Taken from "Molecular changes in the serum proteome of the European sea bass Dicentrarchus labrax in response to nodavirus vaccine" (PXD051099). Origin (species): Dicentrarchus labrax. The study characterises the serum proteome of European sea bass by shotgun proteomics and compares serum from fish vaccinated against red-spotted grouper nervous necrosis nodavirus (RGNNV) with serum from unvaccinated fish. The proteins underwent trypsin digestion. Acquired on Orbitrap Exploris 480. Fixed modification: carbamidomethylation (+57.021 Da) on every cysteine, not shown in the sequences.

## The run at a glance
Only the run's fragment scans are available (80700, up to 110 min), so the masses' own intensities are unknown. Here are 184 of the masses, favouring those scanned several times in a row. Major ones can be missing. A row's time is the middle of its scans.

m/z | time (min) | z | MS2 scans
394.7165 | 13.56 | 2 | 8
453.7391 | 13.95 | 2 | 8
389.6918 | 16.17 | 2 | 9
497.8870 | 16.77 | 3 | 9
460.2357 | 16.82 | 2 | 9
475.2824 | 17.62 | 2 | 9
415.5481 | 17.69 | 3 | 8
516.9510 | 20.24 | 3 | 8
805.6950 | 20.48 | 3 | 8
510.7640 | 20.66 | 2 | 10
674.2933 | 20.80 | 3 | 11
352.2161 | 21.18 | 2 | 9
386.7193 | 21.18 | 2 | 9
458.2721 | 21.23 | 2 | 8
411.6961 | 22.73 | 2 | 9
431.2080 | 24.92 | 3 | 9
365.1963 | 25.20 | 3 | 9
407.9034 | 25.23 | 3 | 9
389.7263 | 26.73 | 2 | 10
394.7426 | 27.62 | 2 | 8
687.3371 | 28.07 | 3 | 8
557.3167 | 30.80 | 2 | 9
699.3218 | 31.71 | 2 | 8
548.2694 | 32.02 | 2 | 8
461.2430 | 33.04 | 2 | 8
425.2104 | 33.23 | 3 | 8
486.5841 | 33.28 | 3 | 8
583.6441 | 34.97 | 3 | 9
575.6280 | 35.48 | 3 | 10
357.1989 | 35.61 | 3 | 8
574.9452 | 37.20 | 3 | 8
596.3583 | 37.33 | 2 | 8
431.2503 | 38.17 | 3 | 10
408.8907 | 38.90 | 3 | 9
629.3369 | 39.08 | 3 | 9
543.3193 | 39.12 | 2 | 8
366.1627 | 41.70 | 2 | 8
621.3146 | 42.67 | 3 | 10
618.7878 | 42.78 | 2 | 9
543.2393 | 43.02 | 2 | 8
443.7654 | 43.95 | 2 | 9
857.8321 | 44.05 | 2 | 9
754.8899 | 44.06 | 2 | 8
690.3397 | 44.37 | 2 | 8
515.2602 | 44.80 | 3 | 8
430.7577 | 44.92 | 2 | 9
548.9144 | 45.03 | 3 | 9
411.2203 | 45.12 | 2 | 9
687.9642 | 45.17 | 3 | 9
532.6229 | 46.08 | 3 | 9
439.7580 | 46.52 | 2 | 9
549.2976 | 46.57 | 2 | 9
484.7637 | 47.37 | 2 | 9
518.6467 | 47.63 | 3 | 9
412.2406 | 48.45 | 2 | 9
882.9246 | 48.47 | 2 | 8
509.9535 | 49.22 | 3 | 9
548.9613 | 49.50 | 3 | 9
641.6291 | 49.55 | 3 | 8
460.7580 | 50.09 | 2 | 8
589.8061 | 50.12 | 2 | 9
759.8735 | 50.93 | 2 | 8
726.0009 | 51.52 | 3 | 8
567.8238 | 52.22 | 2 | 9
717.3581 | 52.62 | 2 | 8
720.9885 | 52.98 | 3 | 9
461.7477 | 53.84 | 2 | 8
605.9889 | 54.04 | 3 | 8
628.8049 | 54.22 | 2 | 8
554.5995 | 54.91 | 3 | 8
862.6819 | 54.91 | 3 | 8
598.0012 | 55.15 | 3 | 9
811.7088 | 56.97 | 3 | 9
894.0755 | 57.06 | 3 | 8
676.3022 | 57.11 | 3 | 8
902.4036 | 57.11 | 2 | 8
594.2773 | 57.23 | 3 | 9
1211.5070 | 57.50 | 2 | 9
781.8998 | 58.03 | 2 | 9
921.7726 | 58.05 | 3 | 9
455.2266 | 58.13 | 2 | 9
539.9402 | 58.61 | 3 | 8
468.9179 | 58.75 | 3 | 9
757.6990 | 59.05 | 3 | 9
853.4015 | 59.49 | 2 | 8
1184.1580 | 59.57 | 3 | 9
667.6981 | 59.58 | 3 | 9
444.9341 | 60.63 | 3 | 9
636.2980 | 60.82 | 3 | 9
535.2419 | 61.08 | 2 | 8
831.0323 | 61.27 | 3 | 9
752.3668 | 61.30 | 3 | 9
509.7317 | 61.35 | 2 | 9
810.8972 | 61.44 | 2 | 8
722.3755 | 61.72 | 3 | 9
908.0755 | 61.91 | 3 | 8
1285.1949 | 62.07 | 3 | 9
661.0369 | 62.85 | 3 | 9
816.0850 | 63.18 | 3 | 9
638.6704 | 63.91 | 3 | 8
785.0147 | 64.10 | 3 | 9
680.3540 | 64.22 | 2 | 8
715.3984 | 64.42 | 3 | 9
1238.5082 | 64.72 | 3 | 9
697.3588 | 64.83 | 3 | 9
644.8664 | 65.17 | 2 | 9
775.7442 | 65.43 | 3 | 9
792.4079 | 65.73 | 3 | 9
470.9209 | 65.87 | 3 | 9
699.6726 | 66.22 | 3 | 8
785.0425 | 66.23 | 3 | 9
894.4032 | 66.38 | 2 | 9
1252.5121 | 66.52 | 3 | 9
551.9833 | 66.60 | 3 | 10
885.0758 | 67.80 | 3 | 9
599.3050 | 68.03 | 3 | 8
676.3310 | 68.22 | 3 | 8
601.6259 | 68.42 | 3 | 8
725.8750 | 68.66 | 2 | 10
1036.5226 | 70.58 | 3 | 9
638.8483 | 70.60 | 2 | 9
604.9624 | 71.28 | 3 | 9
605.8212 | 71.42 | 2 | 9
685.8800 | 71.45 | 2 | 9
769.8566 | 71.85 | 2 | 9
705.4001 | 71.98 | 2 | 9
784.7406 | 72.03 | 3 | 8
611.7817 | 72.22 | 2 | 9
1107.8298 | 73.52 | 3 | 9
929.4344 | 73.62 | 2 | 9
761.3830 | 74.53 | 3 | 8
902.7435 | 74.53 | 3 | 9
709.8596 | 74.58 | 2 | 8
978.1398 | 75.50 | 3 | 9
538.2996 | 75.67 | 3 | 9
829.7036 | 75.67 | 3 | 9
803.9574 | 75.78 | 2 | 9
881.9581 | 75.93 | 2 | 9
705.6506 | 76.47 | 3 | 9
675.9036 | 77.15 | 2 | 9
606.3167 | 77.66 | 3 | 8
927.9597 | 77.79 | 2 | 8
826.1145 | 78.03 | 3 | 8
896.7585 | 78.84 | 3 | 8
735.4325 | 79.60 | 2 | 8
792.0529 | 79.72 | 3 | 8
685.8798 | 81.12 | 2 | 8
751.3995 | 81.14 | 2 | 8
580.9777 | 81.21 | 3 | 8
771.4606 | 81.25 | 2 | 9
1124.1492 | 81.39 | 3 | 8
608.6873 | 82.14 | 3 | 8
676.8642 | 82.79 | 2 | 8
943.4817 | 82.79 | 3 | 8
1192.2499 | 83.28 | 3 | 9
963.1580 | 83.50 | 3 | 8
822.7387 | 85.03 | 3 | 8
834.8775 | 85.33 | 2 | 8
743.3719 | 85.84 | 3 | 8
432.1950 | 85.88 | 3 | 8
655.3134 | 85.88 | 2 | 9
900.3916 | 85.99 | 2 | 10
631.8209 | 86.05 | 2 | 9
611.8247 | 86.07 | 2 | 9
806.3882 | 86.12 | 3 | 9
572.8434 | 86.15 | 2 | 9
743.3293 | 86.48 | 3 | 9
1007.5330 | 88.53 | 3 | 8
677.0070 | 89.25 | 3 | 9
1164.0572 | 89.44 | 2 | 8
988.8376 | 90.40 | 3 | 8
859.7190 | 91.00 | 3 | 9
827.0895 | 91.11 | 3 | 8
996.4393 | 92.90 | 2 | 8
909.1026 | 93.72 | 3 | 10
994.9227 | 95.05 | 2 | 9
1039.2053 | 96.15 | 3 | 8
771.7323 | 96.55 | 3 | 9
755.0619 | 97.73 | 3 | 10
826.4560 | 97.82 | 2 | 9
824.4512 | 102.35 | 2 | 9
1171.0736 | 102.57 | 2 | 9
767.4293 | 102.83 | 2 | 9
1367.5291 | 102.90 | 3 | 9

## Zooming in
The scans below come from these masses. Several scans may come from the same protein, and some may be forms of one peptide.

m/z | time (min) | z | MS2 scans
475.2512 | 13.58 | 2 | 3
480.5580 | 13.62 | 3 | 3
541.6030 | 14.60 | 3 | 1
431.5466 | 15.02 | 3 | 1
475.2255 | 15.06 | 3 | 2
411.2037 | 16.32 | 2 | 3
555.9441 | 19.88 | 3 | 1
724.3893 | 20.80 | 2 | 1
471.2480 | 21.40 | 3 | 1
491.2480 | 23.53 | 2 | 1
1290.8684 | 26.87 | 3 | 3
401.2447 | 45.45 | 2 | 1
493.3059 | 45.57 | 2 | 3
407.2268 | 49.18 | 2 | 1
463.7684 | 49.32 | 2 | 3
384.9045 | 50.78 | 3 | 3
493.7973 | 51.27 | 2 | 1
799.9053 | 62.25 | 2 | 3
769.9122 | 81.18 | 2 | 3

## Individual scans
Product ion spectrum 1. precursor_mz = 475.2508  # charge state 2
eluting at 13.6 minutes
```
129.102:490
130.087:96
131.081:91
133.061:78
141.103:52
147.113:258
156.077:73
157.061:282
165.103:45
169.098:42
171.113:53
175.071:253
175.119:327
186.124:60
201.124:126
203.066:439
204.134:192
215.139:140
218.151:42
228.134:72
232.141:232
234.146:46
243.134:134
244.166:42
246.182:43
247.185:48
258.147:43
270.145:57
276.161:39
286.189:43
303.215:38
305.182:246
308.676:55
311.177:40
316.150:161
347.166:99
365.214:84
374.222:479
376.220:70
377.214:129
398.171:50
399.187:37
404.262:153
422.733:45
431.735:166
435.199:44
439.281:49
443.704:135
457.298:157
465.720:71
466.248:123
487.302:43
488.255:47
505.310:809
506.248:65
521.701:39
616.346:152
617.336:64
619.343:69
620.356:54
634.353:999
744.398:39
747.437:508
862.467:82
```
Best match: SDLETTRK (99%)
Assigned peaks:
  147.113 y1
  303.215 y2
  404.262 y3
  505.310 y4
  634.353 y5
  747.437 y6
  374.222 y6^2
  862.467 y7
  431.735 y7^2
  203.066 b2
  316.150 b3
  129.102 y1-H2O
  130.087 y1-NH3
  286.189 y2-NH3
  487.302 y4-H2O
  616.346 y5-H2O
  308.676 y5-H2O^2
  365.214 y6-H2O^2
  422.733 y7-H2O^2
  175.071 a2
  466.248 prec-H2O^2
  215.139 int. LE-CO
  243.134 int. LE

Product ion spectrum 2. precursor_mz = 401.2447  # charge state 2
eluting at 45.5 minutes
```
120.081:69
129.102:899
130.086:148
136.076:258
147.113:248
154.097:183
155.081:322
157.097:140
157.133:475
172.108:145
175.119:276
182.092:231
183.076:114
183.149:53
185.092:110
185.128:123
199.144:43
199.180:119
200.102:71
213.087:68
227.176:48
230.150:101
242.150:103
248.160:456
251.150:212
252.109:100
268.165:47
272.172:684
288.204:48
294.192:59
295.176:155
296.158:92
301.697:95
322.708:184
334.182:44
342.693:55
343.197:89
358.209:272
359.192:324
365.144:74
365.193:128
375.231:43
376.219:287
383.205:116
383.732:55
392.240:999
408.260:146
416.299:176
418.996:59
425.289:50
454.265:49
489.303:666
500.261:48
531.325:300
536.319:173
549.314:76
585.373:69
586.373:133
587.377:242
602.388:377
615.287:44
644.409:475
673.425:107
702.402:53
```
Best match: QALLQTK (99%)
Assigned peaks:
  147.113 y1
  248.160 y2
  376.219 y3
  489.303 y4
  602.388 y5
  301.697 y5^2
  673.425 y6
  200.102 b2
  129.102 y1-H2O
  130.086 y1-NH3
  230.150 y2-H2O
  358.209 y3-H2O
  359.192 y3-NH3
  182.092 b2-H2O
  183.076 b2-NH3
  295.176 b3-H2O
  296.158 b3-NH3
  408.260 b4-H2O
  536.319 b5-H2O
  172.108 a2
  392.240 prec-H2O^2
  157.133 int. AL-CO
  185.128 int. AL
  199.180 int. LL-CO
  227.176 int. LL
  242.150 int. LQ
  343.197 int. LQT

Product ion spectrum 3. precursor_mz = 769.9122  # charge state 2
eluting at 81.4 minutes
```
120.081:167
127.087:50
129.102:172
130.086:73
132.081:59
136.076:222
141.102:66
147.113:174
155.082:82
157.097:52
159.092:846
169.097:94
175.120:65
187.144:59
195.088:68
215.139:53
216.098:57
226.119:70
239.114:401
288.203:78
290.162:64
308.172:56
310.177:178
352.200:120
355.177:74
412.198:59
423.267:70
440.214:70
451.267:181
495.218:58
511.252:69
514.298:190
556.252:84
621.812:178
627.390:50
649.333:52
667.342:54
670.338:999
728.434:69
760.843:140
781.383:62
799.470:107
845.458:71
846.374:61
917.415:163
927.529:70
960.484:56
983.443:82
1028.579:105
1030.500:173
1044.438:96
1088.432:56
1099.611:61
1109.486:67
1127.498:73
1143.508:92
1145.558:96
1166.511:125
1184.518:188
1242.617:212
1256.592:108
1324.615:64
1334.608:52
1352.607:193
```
Best match: [-17.0265]-QLSQATQATLPELR (90%)
Assigned peaks:
  175.120 y1
  288.203 y2
  514.298 y4
  627.390 y5
  728.434 y6
  799.470 y7
  927.529 y8
  1028.579 y9
  1099.611 y10
  440.214 b4
  511.252 b5

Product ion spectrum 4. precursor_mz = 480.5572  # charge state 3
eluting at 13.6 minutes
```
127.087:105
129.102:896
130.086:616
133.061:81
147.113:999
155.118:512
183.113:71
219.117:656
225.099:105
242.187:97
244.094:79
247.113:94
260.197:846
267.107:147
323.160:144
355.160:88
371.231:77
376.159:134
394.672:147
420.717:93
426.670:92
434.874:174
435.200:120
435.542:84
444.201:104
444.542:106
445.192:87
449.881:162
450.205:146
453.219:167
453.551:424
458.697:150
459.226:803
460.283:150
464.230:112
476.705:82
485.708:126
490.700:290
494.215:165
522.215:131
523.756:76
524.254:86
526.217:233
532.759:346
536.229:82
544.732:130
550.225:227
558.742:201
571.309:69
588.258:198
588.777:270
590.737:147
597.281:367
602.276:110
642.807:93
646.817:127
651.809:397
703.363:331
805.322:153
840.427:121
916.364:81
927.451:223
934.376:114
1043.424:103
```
Best match: M[+15.9949]VEHSHDQAEIK (99%)
Assigned peaks:
  147.113 y1
  260.197 y2
  460.283 y4
  703.363 y6
  840.427 y7
  420.717 y7^2
  927.451 y8
  464.230 y8^2
  532.759 y9^2
  597.281 y10^2
  646.817 y11^2
  247.113 b2
  376.159 b3
  426.670 b7^2
  490.700 b8^2
  526.217 b9^2
  590.737 b10^2
  129.102 y1-H2O
  130.086 y1-NH3
  242.187 y2-H2O
  371.231 y3-H2O
  571.309 y5-NH3
  523.756 y9-H2O^2
  524.254 y9-NH3^2
  183.113 b2-CH4SO
  219.117 a2
  459.226 prec-CH4SO^3
  225.099 int. HS
  244.094 int. DQ
  267.107 int. EH

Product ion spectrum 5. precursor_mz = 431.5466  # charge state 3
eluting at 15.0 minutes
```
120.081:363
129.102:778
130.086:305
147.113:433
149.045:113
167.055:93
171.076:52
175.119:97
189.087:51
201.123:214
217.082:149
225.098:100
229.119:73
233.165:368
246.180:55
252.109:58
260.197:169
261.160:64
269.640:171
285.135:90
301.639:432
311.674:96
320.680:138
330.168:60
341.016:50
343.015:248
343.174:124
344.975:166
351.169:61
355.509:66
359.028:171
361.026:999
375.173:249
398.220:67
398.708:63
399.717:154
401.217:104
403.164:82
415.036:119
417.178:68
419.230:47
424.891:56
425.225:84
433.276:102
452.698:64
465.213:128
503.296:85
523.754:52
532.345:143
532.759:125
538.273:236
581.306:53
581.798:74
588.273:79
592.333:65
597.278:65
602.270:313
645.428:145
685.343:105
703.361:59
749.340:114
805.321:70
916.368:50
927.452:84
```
Relative to scan 4, the neutral mass is about 147.03 Da lighter. The peaks in common include scan 4's y1, y2, y6, y8, y9^2 and y10^2. Moved by the same mass, divided by the ion's charge: that scan's b8^2 to 417.178 (b7^2 here), b9^2 to 452.698 (b8^2 here).
Best match: VEHSHDQAEIK (99%)
Assigned peaks:
  147.113 y1
  260.197 y2
  703.361 y6
  927.452 y8
  532.759 y9^2
  355.509 y9^3
  597.278 y10^2
  229.119 b2
  417.178 b7^2
  452.698 b8^2
  129.102 y1-H2O
  130.086 y1-NH3
  523.754 y9-H2O^2
  588.273 y10-H2O^2
  201.123 a2

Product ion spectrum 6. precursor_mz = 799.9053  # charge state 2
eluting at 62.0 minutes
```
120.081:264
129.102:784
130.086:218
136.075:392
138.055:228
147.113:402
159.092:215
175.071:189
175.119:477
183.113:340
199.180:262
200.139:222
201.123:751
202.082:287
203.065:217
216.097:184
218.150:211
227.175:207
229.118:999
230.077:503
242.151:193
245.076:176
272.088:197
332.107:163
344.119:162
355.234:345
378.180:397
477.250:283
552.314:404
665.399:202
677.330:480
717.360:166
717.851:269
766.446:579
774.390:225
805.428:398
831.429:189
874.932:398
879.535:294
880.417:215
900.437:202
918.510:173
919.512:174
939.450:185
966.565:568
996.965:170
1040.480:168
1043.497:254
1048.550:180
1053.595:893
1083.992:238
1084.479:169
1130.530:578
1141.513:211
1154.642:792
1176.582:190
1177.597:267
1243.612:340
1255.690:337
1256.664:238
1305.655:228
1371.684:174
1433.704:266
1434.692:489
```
Best match: NDNTTSSLTITYLR (99%)
Assigned peaks:
  175.119 y1
  552.314 y4
  665.399 y5
  766.446 y6
  879.535 y7
  966.565 y8
  1053.595 y9
  1154.642 y10
  1255.690 y11
  230.077 b2
  344.119 b3
  1130.530 b11-H2O
  202.082 a2
  136.075 imm Y
Looks chimeric with: IDSSDESNIEQEEIKAEVCAK (3+), giving y1 147.113, y2 218.150, b2 229.118, y3 378.180, y4 477.250, y6 677.330, y7 805.428, y8 918.510, y12 1433.704

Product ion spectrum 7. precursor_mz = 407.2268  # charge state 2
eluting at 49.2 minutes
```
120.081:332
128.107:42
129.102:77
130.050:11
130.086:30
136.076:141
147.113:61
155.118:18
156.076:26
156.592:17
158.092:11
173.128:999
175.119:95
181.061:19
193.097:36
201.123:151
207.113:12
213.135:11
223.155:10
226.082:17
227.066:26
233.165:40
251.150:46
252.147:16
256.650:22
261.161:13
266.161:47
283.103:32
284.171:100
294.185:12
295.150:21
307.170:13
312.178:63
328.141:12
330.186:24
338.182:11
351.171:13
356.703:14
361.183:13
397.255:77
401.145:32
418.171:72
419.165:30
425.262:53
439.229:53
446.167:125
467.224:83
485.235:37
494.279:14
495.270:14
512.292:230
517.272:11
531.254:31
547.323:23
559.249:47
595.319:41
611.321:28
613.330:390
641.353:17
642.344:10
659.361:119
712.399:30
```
Best match: TVTDLHK (99%)
Assigned peaks:
  147.113 y1
  284.171 y2
  397.255 y3
  613.330 y5
  307.170 y5^2
  712.399 y6
  356.703 y6^2
  201.123 b2
  129.102 y1-H2O
  130.086 y1-NH3
  266.161 y2-H2O
  595.319 y5-H2O
  173.128 a2
  223.155 int. LH-CO
  251.150 int. LH
  467.224 int. TDLH

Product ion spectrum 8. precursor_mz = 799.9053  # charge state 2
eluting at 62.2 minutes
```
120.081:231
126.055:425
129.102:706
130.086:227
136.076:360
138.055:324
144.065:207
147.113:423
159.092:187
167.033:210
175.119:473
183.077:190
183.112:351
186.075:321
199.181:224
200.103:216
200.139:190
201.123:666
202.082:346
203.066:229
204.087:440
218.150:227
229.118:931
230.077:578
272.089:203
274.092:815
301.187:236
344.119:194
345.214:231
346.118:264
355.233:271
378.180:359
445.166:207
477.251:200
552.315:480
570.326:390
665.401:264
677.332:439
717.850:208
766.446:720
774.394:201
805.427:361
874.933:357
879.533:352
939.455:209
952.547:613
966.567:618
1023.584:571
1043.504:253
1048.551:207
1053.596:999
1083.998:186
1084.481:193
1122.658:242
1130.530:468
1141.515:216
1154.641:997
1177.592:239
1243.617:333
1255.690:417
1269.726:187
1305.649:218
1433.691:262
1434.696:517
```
Same precursor as scan 6 and at about the same time. Shared peaks include scan 6's y4, y5, y6, y7, y8, y9, y10 and y11.
Best match: NDNTTSSLTITYLR (99%)
Assigned peaks:
  175.119 y1
  552.315 y4
  665.401 y5
  766.446 y6
  879.533 y7
  966.567 y8
  1053.596 y9
  1154.641 y10
  1255.690 y11
  230.077 b2
  344.119 b3
  445.166 b4
  1130.530 b11-H2O
  202.082 a2
  136.076 imm Y
Looks chimeric with: IDSSDESNIEQEEIKAEVCAK (3+), giving y1 147.113, y2 218.150, b2 229.118, y3 378.180, y4 477.251, y6 677.332, y7 805.427, y12 1433.691

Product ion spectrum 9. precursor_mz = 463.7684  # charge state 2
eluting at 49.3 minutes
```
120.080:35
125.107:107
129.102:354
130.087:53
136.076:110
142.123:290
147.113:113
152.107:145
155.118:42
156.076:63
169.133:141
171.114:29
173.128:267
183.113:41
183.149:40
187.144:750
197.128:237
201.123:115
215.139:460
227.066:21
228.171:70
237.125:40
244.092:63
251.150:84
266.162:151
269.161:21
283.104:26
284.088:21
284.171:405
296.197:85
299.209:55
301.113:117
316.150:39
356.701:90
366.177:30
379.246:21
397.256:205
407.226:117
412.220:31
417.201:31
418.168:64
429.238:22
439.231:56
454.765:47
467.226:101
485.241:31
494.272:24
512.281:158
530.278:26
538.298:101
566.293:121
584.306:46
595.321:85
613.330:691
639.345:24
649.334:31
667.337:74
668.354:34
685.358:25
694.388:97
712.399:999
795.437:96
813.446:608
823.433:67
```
Against scan 7, this peptide measures about 113.08 Da heavier. Recurring here: scan 7's y1, y2, y3, y5, y6 and y6^2.
Best match: LTVTDLHK (99%)
Assigned peaks:
  147.113 y1
  284.171 y2
  397.256 y3
  512.281 y4
  613.330 y5
  712.399 y6
  356.701 y6^2
  813.446 y7
  407.226 y7^2
  215.139 b2
  530.278 b5
  129.102 y1-H2O
  130.087 y1-NH3
  266.162 y2-H2O
  379.246 y3-H2O
  494.272 y4-H2O
  595.321 y5-H2O
  694.388 y6-H2O
  795.437 y7-H2O
  197.128 b2-H2O
  296.197 b3-H2O
  187.144 a2
  454.765 prec-H2O^2
  173.128 int. TV-CO
  183.113 int. TV-H2O
  201.123 int. TV
  251.150 int. LH
  316.150 int. VTD
  366.177 int. DLH
  417.201 int. TVTD
  467.226 int. TDLH

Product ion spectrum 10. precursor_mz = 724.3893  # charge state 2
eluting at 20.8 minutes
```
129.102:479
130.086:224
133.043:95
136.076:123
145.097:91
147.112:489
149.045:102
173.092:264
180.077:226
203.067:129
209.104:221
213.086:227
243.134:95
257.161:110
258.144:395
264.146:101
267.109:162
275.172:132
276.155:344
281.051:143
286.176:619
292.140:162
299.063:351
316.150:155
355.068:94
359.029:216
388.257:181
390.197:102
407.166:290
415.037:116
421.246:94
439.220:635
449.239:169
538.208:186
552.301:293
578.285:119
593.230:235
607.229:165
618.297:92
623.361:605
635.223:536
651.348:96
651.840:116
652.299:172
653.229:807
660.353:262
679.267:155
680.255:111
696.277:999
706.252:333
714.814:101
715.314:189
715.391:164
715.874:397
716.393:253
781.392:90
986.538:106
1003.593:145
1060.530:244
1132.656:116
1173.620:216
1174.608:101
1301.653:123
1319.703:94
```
Relative to scan 1, this peptide measures about 498.28 Da heavier. Recurring here: scan 1's b2, b3 and y1. Shifted by that mass, divided by the ion's charge: that scan's y4 to 1003.593 (y8 here), y6^2 to 623.361 (y10^2 here).
Best match: SDLETTRKELQK (99%)
Assigned peaks:
  147.112 y1
  275.172 y2
  388.257 y3
  1003.593 y8
  623.361 y10^2
  203.067 b2
  316.150 b3
  1060.530 b9
  1173.620 b10
  1301.653 b11
  651.348 b11^2
  129.102 y1-H2O
  130.086 y1-NH3
  257.161 y2-H2O
  258.144 y2-NH3
  715.391 prec-H2O^2
  715.874 prec-NH3^2

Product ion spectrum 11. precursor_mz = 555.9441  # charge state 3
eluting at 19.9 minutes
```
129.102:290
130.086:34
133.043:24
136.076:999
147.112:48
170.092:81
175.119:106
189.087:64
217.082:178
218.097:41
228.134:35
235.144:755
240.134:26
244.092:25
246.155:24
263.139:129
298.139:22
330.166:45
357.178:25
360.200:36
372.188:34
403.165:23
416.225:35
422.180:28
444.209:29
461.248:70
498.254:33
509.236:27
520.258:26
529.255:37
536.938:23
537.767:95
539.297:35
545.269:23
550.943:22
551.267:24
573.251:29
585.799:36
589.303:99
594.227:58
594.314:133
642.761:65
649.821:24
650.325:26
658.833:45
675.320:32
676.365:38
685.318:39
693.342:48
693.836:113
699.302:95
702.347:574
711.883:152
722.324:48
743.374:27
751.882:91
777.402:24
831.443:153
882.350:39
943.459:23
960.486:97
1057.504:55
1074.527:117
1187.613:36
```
Best match: YVSELNEKNQTNAR (99%)
Assigned peaks:
  175.119 y1
  246.155 y2
  360.200 y3
  461.248 y4
  589.303 y5
  831.443 y7
  416.225 y7^2
  960.486 y8
  1074.527 y9
  537.767 y9^2
  1187.613 y10
  594.314 y10^2
  658.833 y11^2
  702.347 y12^2
  751.882 y13^2
  263.139 b2
  943.459 y8-NH3
  1057.504 y9-NH3
  529.255 y9-NH3^2
  585.799 y10-NH3^2
  649.821 y11-H2O^2
  650.325 y11-NH3^2
  693.342 y12-H2O^2
  693.836 y12-NH3^2
  743.374 y13-NH3^2
  235.144 a2
  189.087 int. SE-CO
  217.082 int. SE
  228.134 int. LN
  244.092 int. NE
  330.166 int. SEL
  357.178 int. ELN
  372.188 int. NEK
  444.209 int. SELN
  136.076 imm Y

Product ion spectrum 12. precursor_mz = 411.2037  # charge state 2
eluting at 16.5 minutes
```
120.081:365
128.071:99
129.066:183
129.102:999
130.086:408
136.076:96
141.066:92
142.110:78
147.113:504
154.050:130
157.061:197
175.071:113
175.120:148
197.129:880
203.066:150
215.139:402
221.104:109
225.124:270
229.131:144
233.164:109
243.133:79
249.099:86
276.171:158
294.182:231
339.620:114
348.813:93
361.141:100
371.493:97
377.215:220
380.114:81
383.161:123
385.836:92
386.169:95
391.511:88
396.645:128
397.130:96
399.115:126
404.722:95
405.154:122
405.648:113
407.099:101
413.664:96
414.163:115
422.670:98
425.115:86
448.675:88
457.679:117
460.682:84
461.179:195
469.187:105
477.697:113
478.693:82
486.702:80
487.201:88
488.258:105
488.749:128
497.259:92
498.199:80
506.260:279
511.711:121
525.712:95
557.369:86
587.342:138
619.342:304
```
Against scan 1, the neutral mass is about 128.09 Da lighter. Recurring here: that scan's b2. Moved by the same mass: that scan's y2 to 175.120 (y1 here), y4 to 377.215 (y3 here), y5 to 506.260 (y4 here), y6 to 619.342 (y5 here).
Best match: SDLETTR (90%)
Assigned peaks:
  175.120 y1
  377.215 y3
  506.260 y4
  619.342 y5
  203.066 b2
  175.071 a2

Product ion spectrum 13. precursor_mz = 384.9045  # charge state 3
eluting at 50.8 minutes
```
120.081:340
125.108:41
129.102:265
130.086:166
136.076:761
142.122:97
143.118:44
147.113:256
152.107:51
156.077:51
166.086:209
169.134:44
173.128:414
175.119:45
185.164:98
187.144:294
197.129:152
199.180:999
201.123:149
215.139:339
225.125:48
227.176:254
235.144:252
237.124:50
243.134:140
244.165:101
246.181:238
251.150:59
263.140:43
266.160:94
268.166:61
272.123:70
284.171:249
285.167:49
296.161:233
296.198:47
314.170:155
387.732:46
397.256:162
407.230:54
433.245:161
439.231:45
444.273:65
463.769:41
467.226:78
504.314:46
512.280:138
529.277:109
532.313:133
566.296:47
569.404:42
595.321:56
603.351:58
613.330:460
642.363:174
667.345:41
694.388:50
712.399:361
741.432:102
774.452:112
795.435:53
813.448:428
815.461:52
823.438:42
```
Relative to scan 9, this peptide measures about 226.17 Da heavier. The peaks in common include scan 9's y1, y2, y3, y4, y5, y6, y7 and y7^2.
Best match: LILTVTDLHK (99%)
Assigned peaks:
  147.113 y1
  284.171 y2
  397.256 y3
  512.280 y4
  613.330 y5
  712.399 y6
  813.448 y7
  407.230 y7^2
  463.769 y8^2
  227.176 b2
  129.102 y1-H2O
  130.086 y1-NH3
  266.160 y2-H2O
  595.321 y5-H2O
  694.388 y6-H2O
  795.435 y7-H2O
  199.180 a2
  467.226 int. TDLH

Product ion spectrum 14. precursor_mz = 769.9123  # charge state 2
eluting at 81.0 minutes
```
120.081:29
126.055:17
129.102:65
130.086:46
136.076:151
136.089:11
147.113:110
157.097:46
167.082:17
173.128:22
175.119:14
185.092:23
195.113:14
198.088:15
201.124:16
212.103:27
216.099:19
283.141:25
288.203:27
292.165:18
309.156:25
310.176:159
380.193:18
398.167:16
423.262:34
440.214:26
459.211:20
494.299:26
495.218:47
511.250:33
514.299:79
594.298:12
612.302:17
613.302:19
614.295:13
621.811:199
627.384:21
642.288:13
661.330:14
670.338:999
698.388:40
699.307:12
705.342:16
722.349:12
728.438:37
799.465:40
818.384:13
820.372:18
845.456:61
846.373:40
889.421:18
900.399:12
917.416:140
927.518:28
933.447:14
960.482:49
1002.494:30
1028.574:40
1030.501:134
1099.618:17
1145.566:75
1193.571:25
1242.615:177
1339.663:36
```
The same precursor as scan 3 and at about the same time. Shared peaks include that scan's y2, y4, y5, y6, y7, y8, y9 and y10.
Best match: [-17.0265]-QLSQATQATLPELR (90%)
Assigned peaks:
  175.119 y1
  288.203 y2
  514.299 y4
  627.384 y5
  728.438 y6
  799.465 y7
  927.518 y8
  1028.574 y9
  1099.618 y10
  440.214 b4
  511.250 b5
  612.302 b6
  722.349 b7-H2O
Looks chimeric with: LSPPNADFGFALYK (2+), giving y1 147.113, b2 201.124, y2 310.176, y3 423.262, y4 494.299, y6 698.388, y7 845.456, y8 960.482, y10 1145.566, y11 1242.615, y12 1339.663

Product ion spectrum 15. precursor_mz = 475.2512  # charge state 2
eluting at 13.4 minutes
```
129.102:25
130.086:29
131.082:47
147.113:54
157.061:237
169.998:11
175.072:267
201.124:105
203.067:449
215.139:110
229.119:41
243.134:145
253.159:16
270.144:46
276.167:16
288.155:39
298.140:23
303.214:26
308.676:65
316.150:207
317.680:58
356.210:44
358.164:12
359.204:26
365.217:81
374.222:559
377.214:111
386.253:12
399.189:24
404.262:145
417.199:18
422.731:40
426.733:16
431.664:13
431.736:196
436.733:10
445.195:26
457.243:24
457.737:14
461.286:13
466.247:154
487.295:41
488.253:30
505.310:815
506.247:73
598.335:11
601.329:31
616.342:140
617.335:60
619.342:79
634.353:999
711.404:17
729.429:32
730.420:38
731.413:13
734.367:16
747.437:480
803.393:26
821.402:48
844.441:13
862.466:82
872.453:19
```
Same precursor as scan 1 and at about the same time. The peaks in common include that scan's y2, y3, y4, y5, y6, y6^2, y7 and y7^2.
Best match: SDLETTRK (99%)
Assigned peaks:
  147.113 y1
  303.214 y2
  404.262 y3
  505.310 y4
  253.159 y4^2
  634.353 y5
  317.680 y5^2
  747.437 y6
  374.222 y6^2
  862.466 y7
  431.736 y7^2
  203.067 b2
  316.150 b3
  445.195 b4
  803.393 b7
  129.102 y1-H2O
  130.086 y1-NH3
  386.253 y3-H2O
  487.295 y4-H2O
  616.342 y5-H2O
  308.676 y5-H2O^2
  729.429 y6-H2O
  365.217 y6-H2O^2
  422.731 y7-H2O^2
  298.140 b3-H2O
  175.072 a2
  288.155 a3
  417.199 a4
  466.247 prec-H2O^2
  201.124 int. DL-CO
  215.139 int. LE-CO
  229.119 int. DL
  243.134 int. LE
  358.164 int. DLE
  359.204 int. TTR

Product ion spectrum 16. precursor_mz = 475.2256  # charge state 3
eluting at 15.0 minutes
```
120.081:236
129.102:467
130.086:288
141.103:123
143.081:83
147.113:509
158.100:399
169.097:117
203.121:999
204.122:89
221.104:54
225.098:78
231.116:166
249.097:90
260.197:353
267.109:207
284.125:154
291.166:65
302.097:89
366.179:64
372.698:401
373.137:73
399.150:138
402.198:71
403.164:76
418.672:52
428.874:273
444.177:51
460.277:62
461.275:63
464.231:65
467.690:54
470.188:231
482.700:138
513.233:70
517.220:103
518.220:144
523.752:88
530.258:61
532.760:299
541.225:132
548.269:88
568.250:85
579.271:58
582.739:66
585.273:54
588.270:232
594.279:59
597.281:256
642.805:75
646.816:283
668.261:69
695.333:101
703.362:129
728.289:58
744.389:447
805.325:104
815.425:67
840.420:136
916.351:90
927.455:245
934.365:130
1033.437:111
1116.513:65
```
Compared with scan 4, the neutral mass is about 15.99 Da lighter. The peaks in common include that scan's y4, y6, y7, y8, y8^2, y9^2, y10^2 and y11^2. Shifted by that mass, divided by the ion's charge: that scan's b2 to 231.116, b7^2 to 418.672, b8^2 to 482.700, b9^2 to 518.220, b10^2 to 582.739.
Best match: MVEHSHDQAEIK (99%)
Assigned peaks:
  147.113 y1
  260.197 y2
  460.277 y4
  703.362 y6
  840.420 y7
  927.455 y8
  464.231 y8^2
  532.760 y9^2
  597.281 y10^2
  646.816 y11^2
  231.116 b2
  418.672 b7^2
  482.700 b8^2
  518.220 b9^2
  582.739 b10^2
  129.102 y1-H2O
  130.086 y1-NH3
  523.752 y9-H2O^2
  588.270 y10-H2O^2
  203.121 a2
  225.098 int. HS
  249.097 int. EH-H2O
  267.109 int. EH
  366.179 int. VEH
  204.122 a2+i

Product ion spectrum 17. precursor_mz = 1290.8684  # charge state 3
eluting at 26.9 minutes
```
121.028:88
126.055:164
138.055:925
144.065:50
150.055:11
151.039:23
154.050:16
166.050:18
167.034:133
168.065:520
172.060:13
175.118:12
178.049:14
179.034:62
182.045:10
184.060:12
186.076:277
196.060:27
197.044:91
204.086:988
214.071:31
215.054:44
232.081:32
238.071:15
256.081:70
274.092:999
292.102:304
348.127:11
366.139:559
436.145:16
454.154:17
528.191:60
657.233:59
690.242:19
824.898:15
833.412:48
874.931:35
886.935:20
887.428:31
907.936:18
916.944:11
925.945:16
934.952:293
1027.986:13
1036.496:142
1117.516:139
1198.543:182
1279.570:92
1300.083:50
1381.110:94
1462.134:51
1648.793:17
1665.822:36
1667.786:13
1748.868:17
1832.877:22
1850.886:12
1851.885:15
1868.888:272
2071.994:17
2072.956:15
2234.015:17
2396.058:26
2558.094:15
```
Best match: none found

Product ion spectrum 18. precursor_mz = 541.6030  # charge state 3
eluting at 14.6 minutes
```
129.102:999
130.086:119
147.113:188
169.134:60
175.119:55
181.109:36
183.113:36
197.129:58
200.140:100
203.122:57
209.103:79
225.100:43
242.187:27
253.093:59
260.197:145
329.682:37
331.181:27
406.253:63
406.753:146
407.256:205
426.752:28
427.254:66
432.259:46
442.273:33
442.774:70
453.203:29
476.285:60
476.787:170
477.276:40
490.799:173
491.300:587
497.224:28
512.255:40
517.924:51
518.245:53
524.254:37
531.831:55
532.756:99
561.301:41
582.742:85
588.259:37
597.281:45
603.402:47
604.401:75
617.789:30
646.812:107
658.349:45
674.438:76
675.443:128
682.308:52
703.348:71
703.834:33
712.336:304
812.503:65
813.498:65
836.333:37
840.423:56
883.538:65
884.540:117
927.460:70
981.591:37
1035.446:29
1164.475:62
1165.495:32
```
Relative to scan 16, the neutral mass is about 199.13 Da heavier. The peaks in common include that scan's y1, y2, y7, y8, y9^2, y10^2 and y11^2. Shifted by that mass, divided by the ion's charge: that scan's b9^2 to 617.789 (b11^2 here), b10^2 to 682.308 (b12^2 here).
Best match: AKMVEHSHDQAEIK (99%)
Assigned peaks:
  147.113 y1
  260.197 y2
  840.423 y7
  927.460 y8
  532.756 y9^2
  597.281 y10^2
  646.812 y11^2
  712.336 y12^2
  517.924 y13^3
  200.140 b2
  331.181 b3
  617.789 b11^2
  682.308 b12^2
  129.102 y1-H2O
  130.086 y1-NH3
  242.187 y2-H2O
  183.113 b2-NH3

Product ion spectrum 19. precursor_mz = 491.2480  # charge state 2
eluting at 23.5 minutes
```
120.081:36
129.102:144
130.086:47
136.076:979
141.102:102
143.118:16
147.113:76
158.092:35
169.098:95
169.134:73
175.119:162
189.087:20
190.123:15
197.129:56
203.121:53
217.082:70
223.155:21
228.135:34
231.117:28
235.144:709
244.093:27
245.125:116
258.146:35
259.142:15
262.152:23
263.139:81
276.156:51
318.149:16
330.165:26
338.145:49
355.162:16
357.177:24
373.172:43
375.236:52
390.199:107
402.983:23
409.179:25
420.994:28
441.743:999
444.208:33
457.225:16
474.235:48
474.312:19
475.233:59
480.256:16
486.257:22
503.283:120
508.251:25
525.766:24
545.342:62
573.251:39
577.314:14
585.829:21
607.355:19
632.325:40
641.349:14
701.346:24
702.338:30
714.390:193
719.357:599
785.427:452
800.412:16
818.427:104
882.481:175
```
Compared with scan 11, the neutral mass is about 684.33 Da lighter. The peaks in common include scan 11's b2. Shifted by that mass: scan 11's y7 to 147.113 (y1 here), y8 to 276.156 (y2 here), y9 to 390.199 (y3 here), y10 to 503.283 (y4 here).
Best match: YVSELNEK (99%)
Assigned peaks:
  147.113 y1
  276.156 y2
  390.199 y3
  503.283 y4
  632.325 y5
  719.357 y6
  818.427 y7
  263.139 b2
  129.102 y1-H2O
  130.086 y1-NH3
  258.146 y2-H2O
  373.172 y3-NH3
  486.257 y4-NH3
  701.346 y6-H2O
  800.412 y7-H2O
  235.144 a2
  189.087 int. SE-CO
  217.082 int. SE
  228.135 int. LN
  244.093 int. NE
  330.165 int. SEL
  357.177 int. ELN
  444.208 int. SELN
  136.076 imm Y

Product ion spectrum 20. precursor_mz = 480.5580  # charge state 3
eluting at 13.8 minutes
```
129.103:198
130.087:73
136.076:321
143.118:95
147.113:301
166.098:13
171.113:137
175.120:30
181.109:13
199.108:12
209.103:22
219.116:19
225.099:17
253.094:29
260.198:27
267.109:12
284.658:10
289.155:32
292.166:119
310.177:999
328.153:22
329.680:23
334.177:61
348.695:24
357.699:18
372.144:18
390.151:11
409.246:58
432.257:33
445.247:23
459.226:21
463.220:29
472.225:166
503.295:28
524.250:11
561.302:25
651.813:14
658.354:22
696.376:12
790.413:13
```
Best match: M[+15.9949]VEHSHDQAEIK (60%) / something unlisted (40%)
Assigned peaks:
  147.113 y1
  260.198 y2
  129.103 y1-H2O
  130.087 y1-NH3
  524.250 y9-NH3^2
  219.116 a2
  459.226 prec-CH4SO^3

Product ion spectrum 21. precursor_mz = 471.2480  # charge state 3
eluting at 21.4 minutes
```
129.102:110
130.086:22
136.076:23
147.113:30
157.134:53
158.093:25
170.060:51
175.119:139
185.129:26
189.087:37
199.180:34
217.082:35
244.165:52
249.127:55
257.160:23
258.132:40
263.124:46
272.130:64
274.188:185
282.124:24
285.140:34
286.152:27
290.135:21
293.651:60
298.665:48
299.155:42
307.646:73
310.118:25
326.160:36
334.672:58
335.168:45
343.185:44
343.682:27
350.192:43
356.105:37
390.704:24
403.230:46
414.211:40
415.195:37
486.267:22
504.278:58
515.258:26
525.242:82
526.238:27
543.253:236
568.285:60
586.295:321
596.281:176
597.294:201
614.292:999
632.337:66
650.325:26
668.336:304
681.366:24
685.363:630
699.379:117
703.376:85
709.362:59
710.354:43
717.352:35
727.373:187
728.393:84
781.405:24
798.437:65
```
Best match: none found

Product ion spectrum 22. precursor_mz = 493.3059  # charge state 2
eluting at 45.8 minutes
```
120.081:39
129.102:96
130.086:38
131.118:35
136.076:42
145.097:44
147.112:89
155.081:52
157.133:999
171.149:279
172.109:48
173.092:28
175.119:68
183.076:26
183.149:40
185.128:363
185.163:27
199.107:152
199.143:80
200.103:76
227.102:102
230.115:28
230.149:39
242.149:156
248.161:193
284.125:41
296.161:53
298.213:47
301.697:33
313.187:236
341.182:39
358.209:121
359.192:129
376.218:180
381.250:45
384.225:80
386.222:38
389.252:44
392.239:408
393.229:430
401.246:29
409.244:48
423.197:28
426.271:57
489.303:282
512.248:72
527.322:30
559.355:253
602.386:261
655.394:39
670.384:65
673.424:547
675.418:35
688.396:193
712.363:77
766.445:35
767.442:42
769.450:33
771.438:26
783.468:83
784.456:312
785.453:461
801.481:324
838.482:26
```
Relative to scan 2, this peptide measures about 184.12 Da heavier. The peaks in common include scan 2's y1, y2, y3, y4, y5, y5^2 and y6. Moved by the same mass: that scan's b2 to 384.225 (b4 here).
Best match: ALQALLQTK (99%)
Assigned peaks:
  147.112 y1
  248.161 y2
  376.218 y3
  489.303 y4
  602.386 y5
  301.697 y5^2
  673.424 y6
  801.481 y7
  401.246 y7^2
  185.128 b2
  313.187 b3
  384.225 b4
  129.102 y1-H2O
  130.086 y1-NH3
  230.149 y2-H2O
  358.209 y3-H2O
  359.192 y3-NH3
  783.468 y7-H2O
  784.456 y7-NH3
  392.239 y7-H2O^2
  296.161 b3-NH3
  157.133 a2
  172.109 int. QA-CO
  200.103 int. QA
  230.115 int. QT
  242.149 int. LQ
  298.213 int. ALL
  426.271 int. LQAL
Looks chimeric with: VVPEGILTR (2+), giving y1 175.119, b2 199.143, y3 389.252, y5 559.355, y6 688.396, y7 785.453

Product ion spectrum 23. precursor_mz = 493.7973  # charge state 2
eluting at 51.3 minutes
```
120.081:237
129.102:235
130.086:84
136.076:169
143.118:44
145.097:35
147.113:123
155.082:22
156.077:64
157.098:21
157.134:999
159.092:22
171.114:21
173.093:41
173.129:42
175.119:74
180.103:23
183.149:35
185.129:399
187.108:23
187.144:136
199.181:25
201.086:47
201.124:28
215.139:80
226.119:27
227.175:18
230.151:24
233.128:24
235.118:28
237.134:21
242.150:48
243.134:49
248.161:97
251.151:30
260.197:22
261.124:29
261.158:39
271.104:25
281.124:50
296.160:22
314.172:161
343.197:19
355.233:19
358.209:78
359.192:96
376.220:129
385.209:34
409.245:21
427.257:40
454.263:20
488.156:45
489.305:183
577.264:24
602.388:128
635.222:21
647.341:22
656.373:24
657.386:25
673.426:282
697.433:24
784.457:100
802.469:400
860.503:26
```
Relative to scan 22, this peptide measures about 0.98 Da heavier. The peaks in common include scan 22's b2, y1, y2, y3, y4, y5 and y6. Moved by the same mass: that scan's b3 to 314.172, b4 to 385.209, y7 to 802.469.
Best match: ALQ[+0.9840]ALLQTK (99%)
Assigned peaks:
  147.113 y1
  248.161 y2
  376.220 y3
  489.305 y4
  602.388 y5
  673.426 y6
  802.469 y7
  185.129 b2
  314.172 b3
  385.209 b4
  129.102 y1-H2O
  130.086 y1-NH3
  230.151 y2-H2O
  358.209 y3-H2O
  359.192 y3-NH3
  784.457 y7-H2O
  296.160 b3-H2O
  157.134 a2
  173.093 int. Q[+0.9840]A-CO
  199.181 int. LL-CO
  201.086 int. Q[+0.9840]A
  215.139 int. LQ[+0.9840]-CO
  227.175 int. LL
  242.150 int. LQ
  243.134 int. LQ[+0.9840]
  343.197 int. LQT
  355.233 int. LLQ
  427.257 int. LQ[+0.9840]AL

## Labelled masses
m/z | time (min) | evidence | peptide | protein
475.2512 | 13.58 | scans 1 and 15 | SDLETTRK | si:ch211-14a17.10
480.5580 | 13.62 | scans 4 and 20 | M[+15.9949]VEHSHDQAEIK | si:ch211-14a17.10
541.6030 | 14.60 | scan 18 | AKMVEHSHDQAEIK | si:ch211-14a17.10
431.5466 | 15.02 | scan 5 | VEHSHDQAEIK | si:ch211-14a17.10
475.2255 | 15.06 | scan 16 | MVEHSHDQAEIK | si:ch211-14a17.10
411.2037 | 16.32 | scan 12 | SDLETTR | si:ch211-14a17.10
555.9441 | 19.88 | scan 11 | YVSELNEKNQTNAR | si:ch211-14a17.10
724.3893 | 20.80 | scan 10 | SDLETTRKELQK | si:ch211-14a17.10
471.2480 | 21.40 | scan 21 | unknown | -
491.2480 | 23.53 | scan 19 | YVSELNEK | si:ch211-14a17.10
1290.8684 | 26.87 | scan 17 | unknown | -
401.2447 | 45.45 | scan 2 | QALLQTK | si:ch211-14a17.10
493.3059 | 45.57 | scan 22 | ALQALLQTK | si:ch211-14a17.10
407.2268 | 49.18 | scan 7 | TVTDLHK | si:ch211-14a17.10
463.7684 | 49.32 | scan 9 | LTVTDLHK | si:ch211-14a17.10
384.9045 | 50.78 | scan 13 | LILTVTDLHK | si:ch211-14a17.10
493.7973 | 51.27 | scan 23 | ALQ[+0.9840]ALLQTK | si:ch211-14a17.10
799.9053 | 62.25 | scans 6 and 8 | NDNTTSSLTITYLR | si:ch211-14a17.10
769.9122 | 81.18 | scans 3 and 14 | [-17.0265]-QLSQATQATLPELR | si:ch211-14a17.10

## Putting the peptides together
- Scans 1, 2, 3, 4, 5, 6, 7, 8, 9, 10, 11, 12, 13, 14, 15, 16, 18, 19, 22 and 23: 15 peptides of B30.2/SPRY domain-containing protein (si:ch211-14a17.10, A0A8P4GA14). These scans cover residues 601-650, 661-674 and 679-701 of its 1580 residues. Scan 20 may belong here too.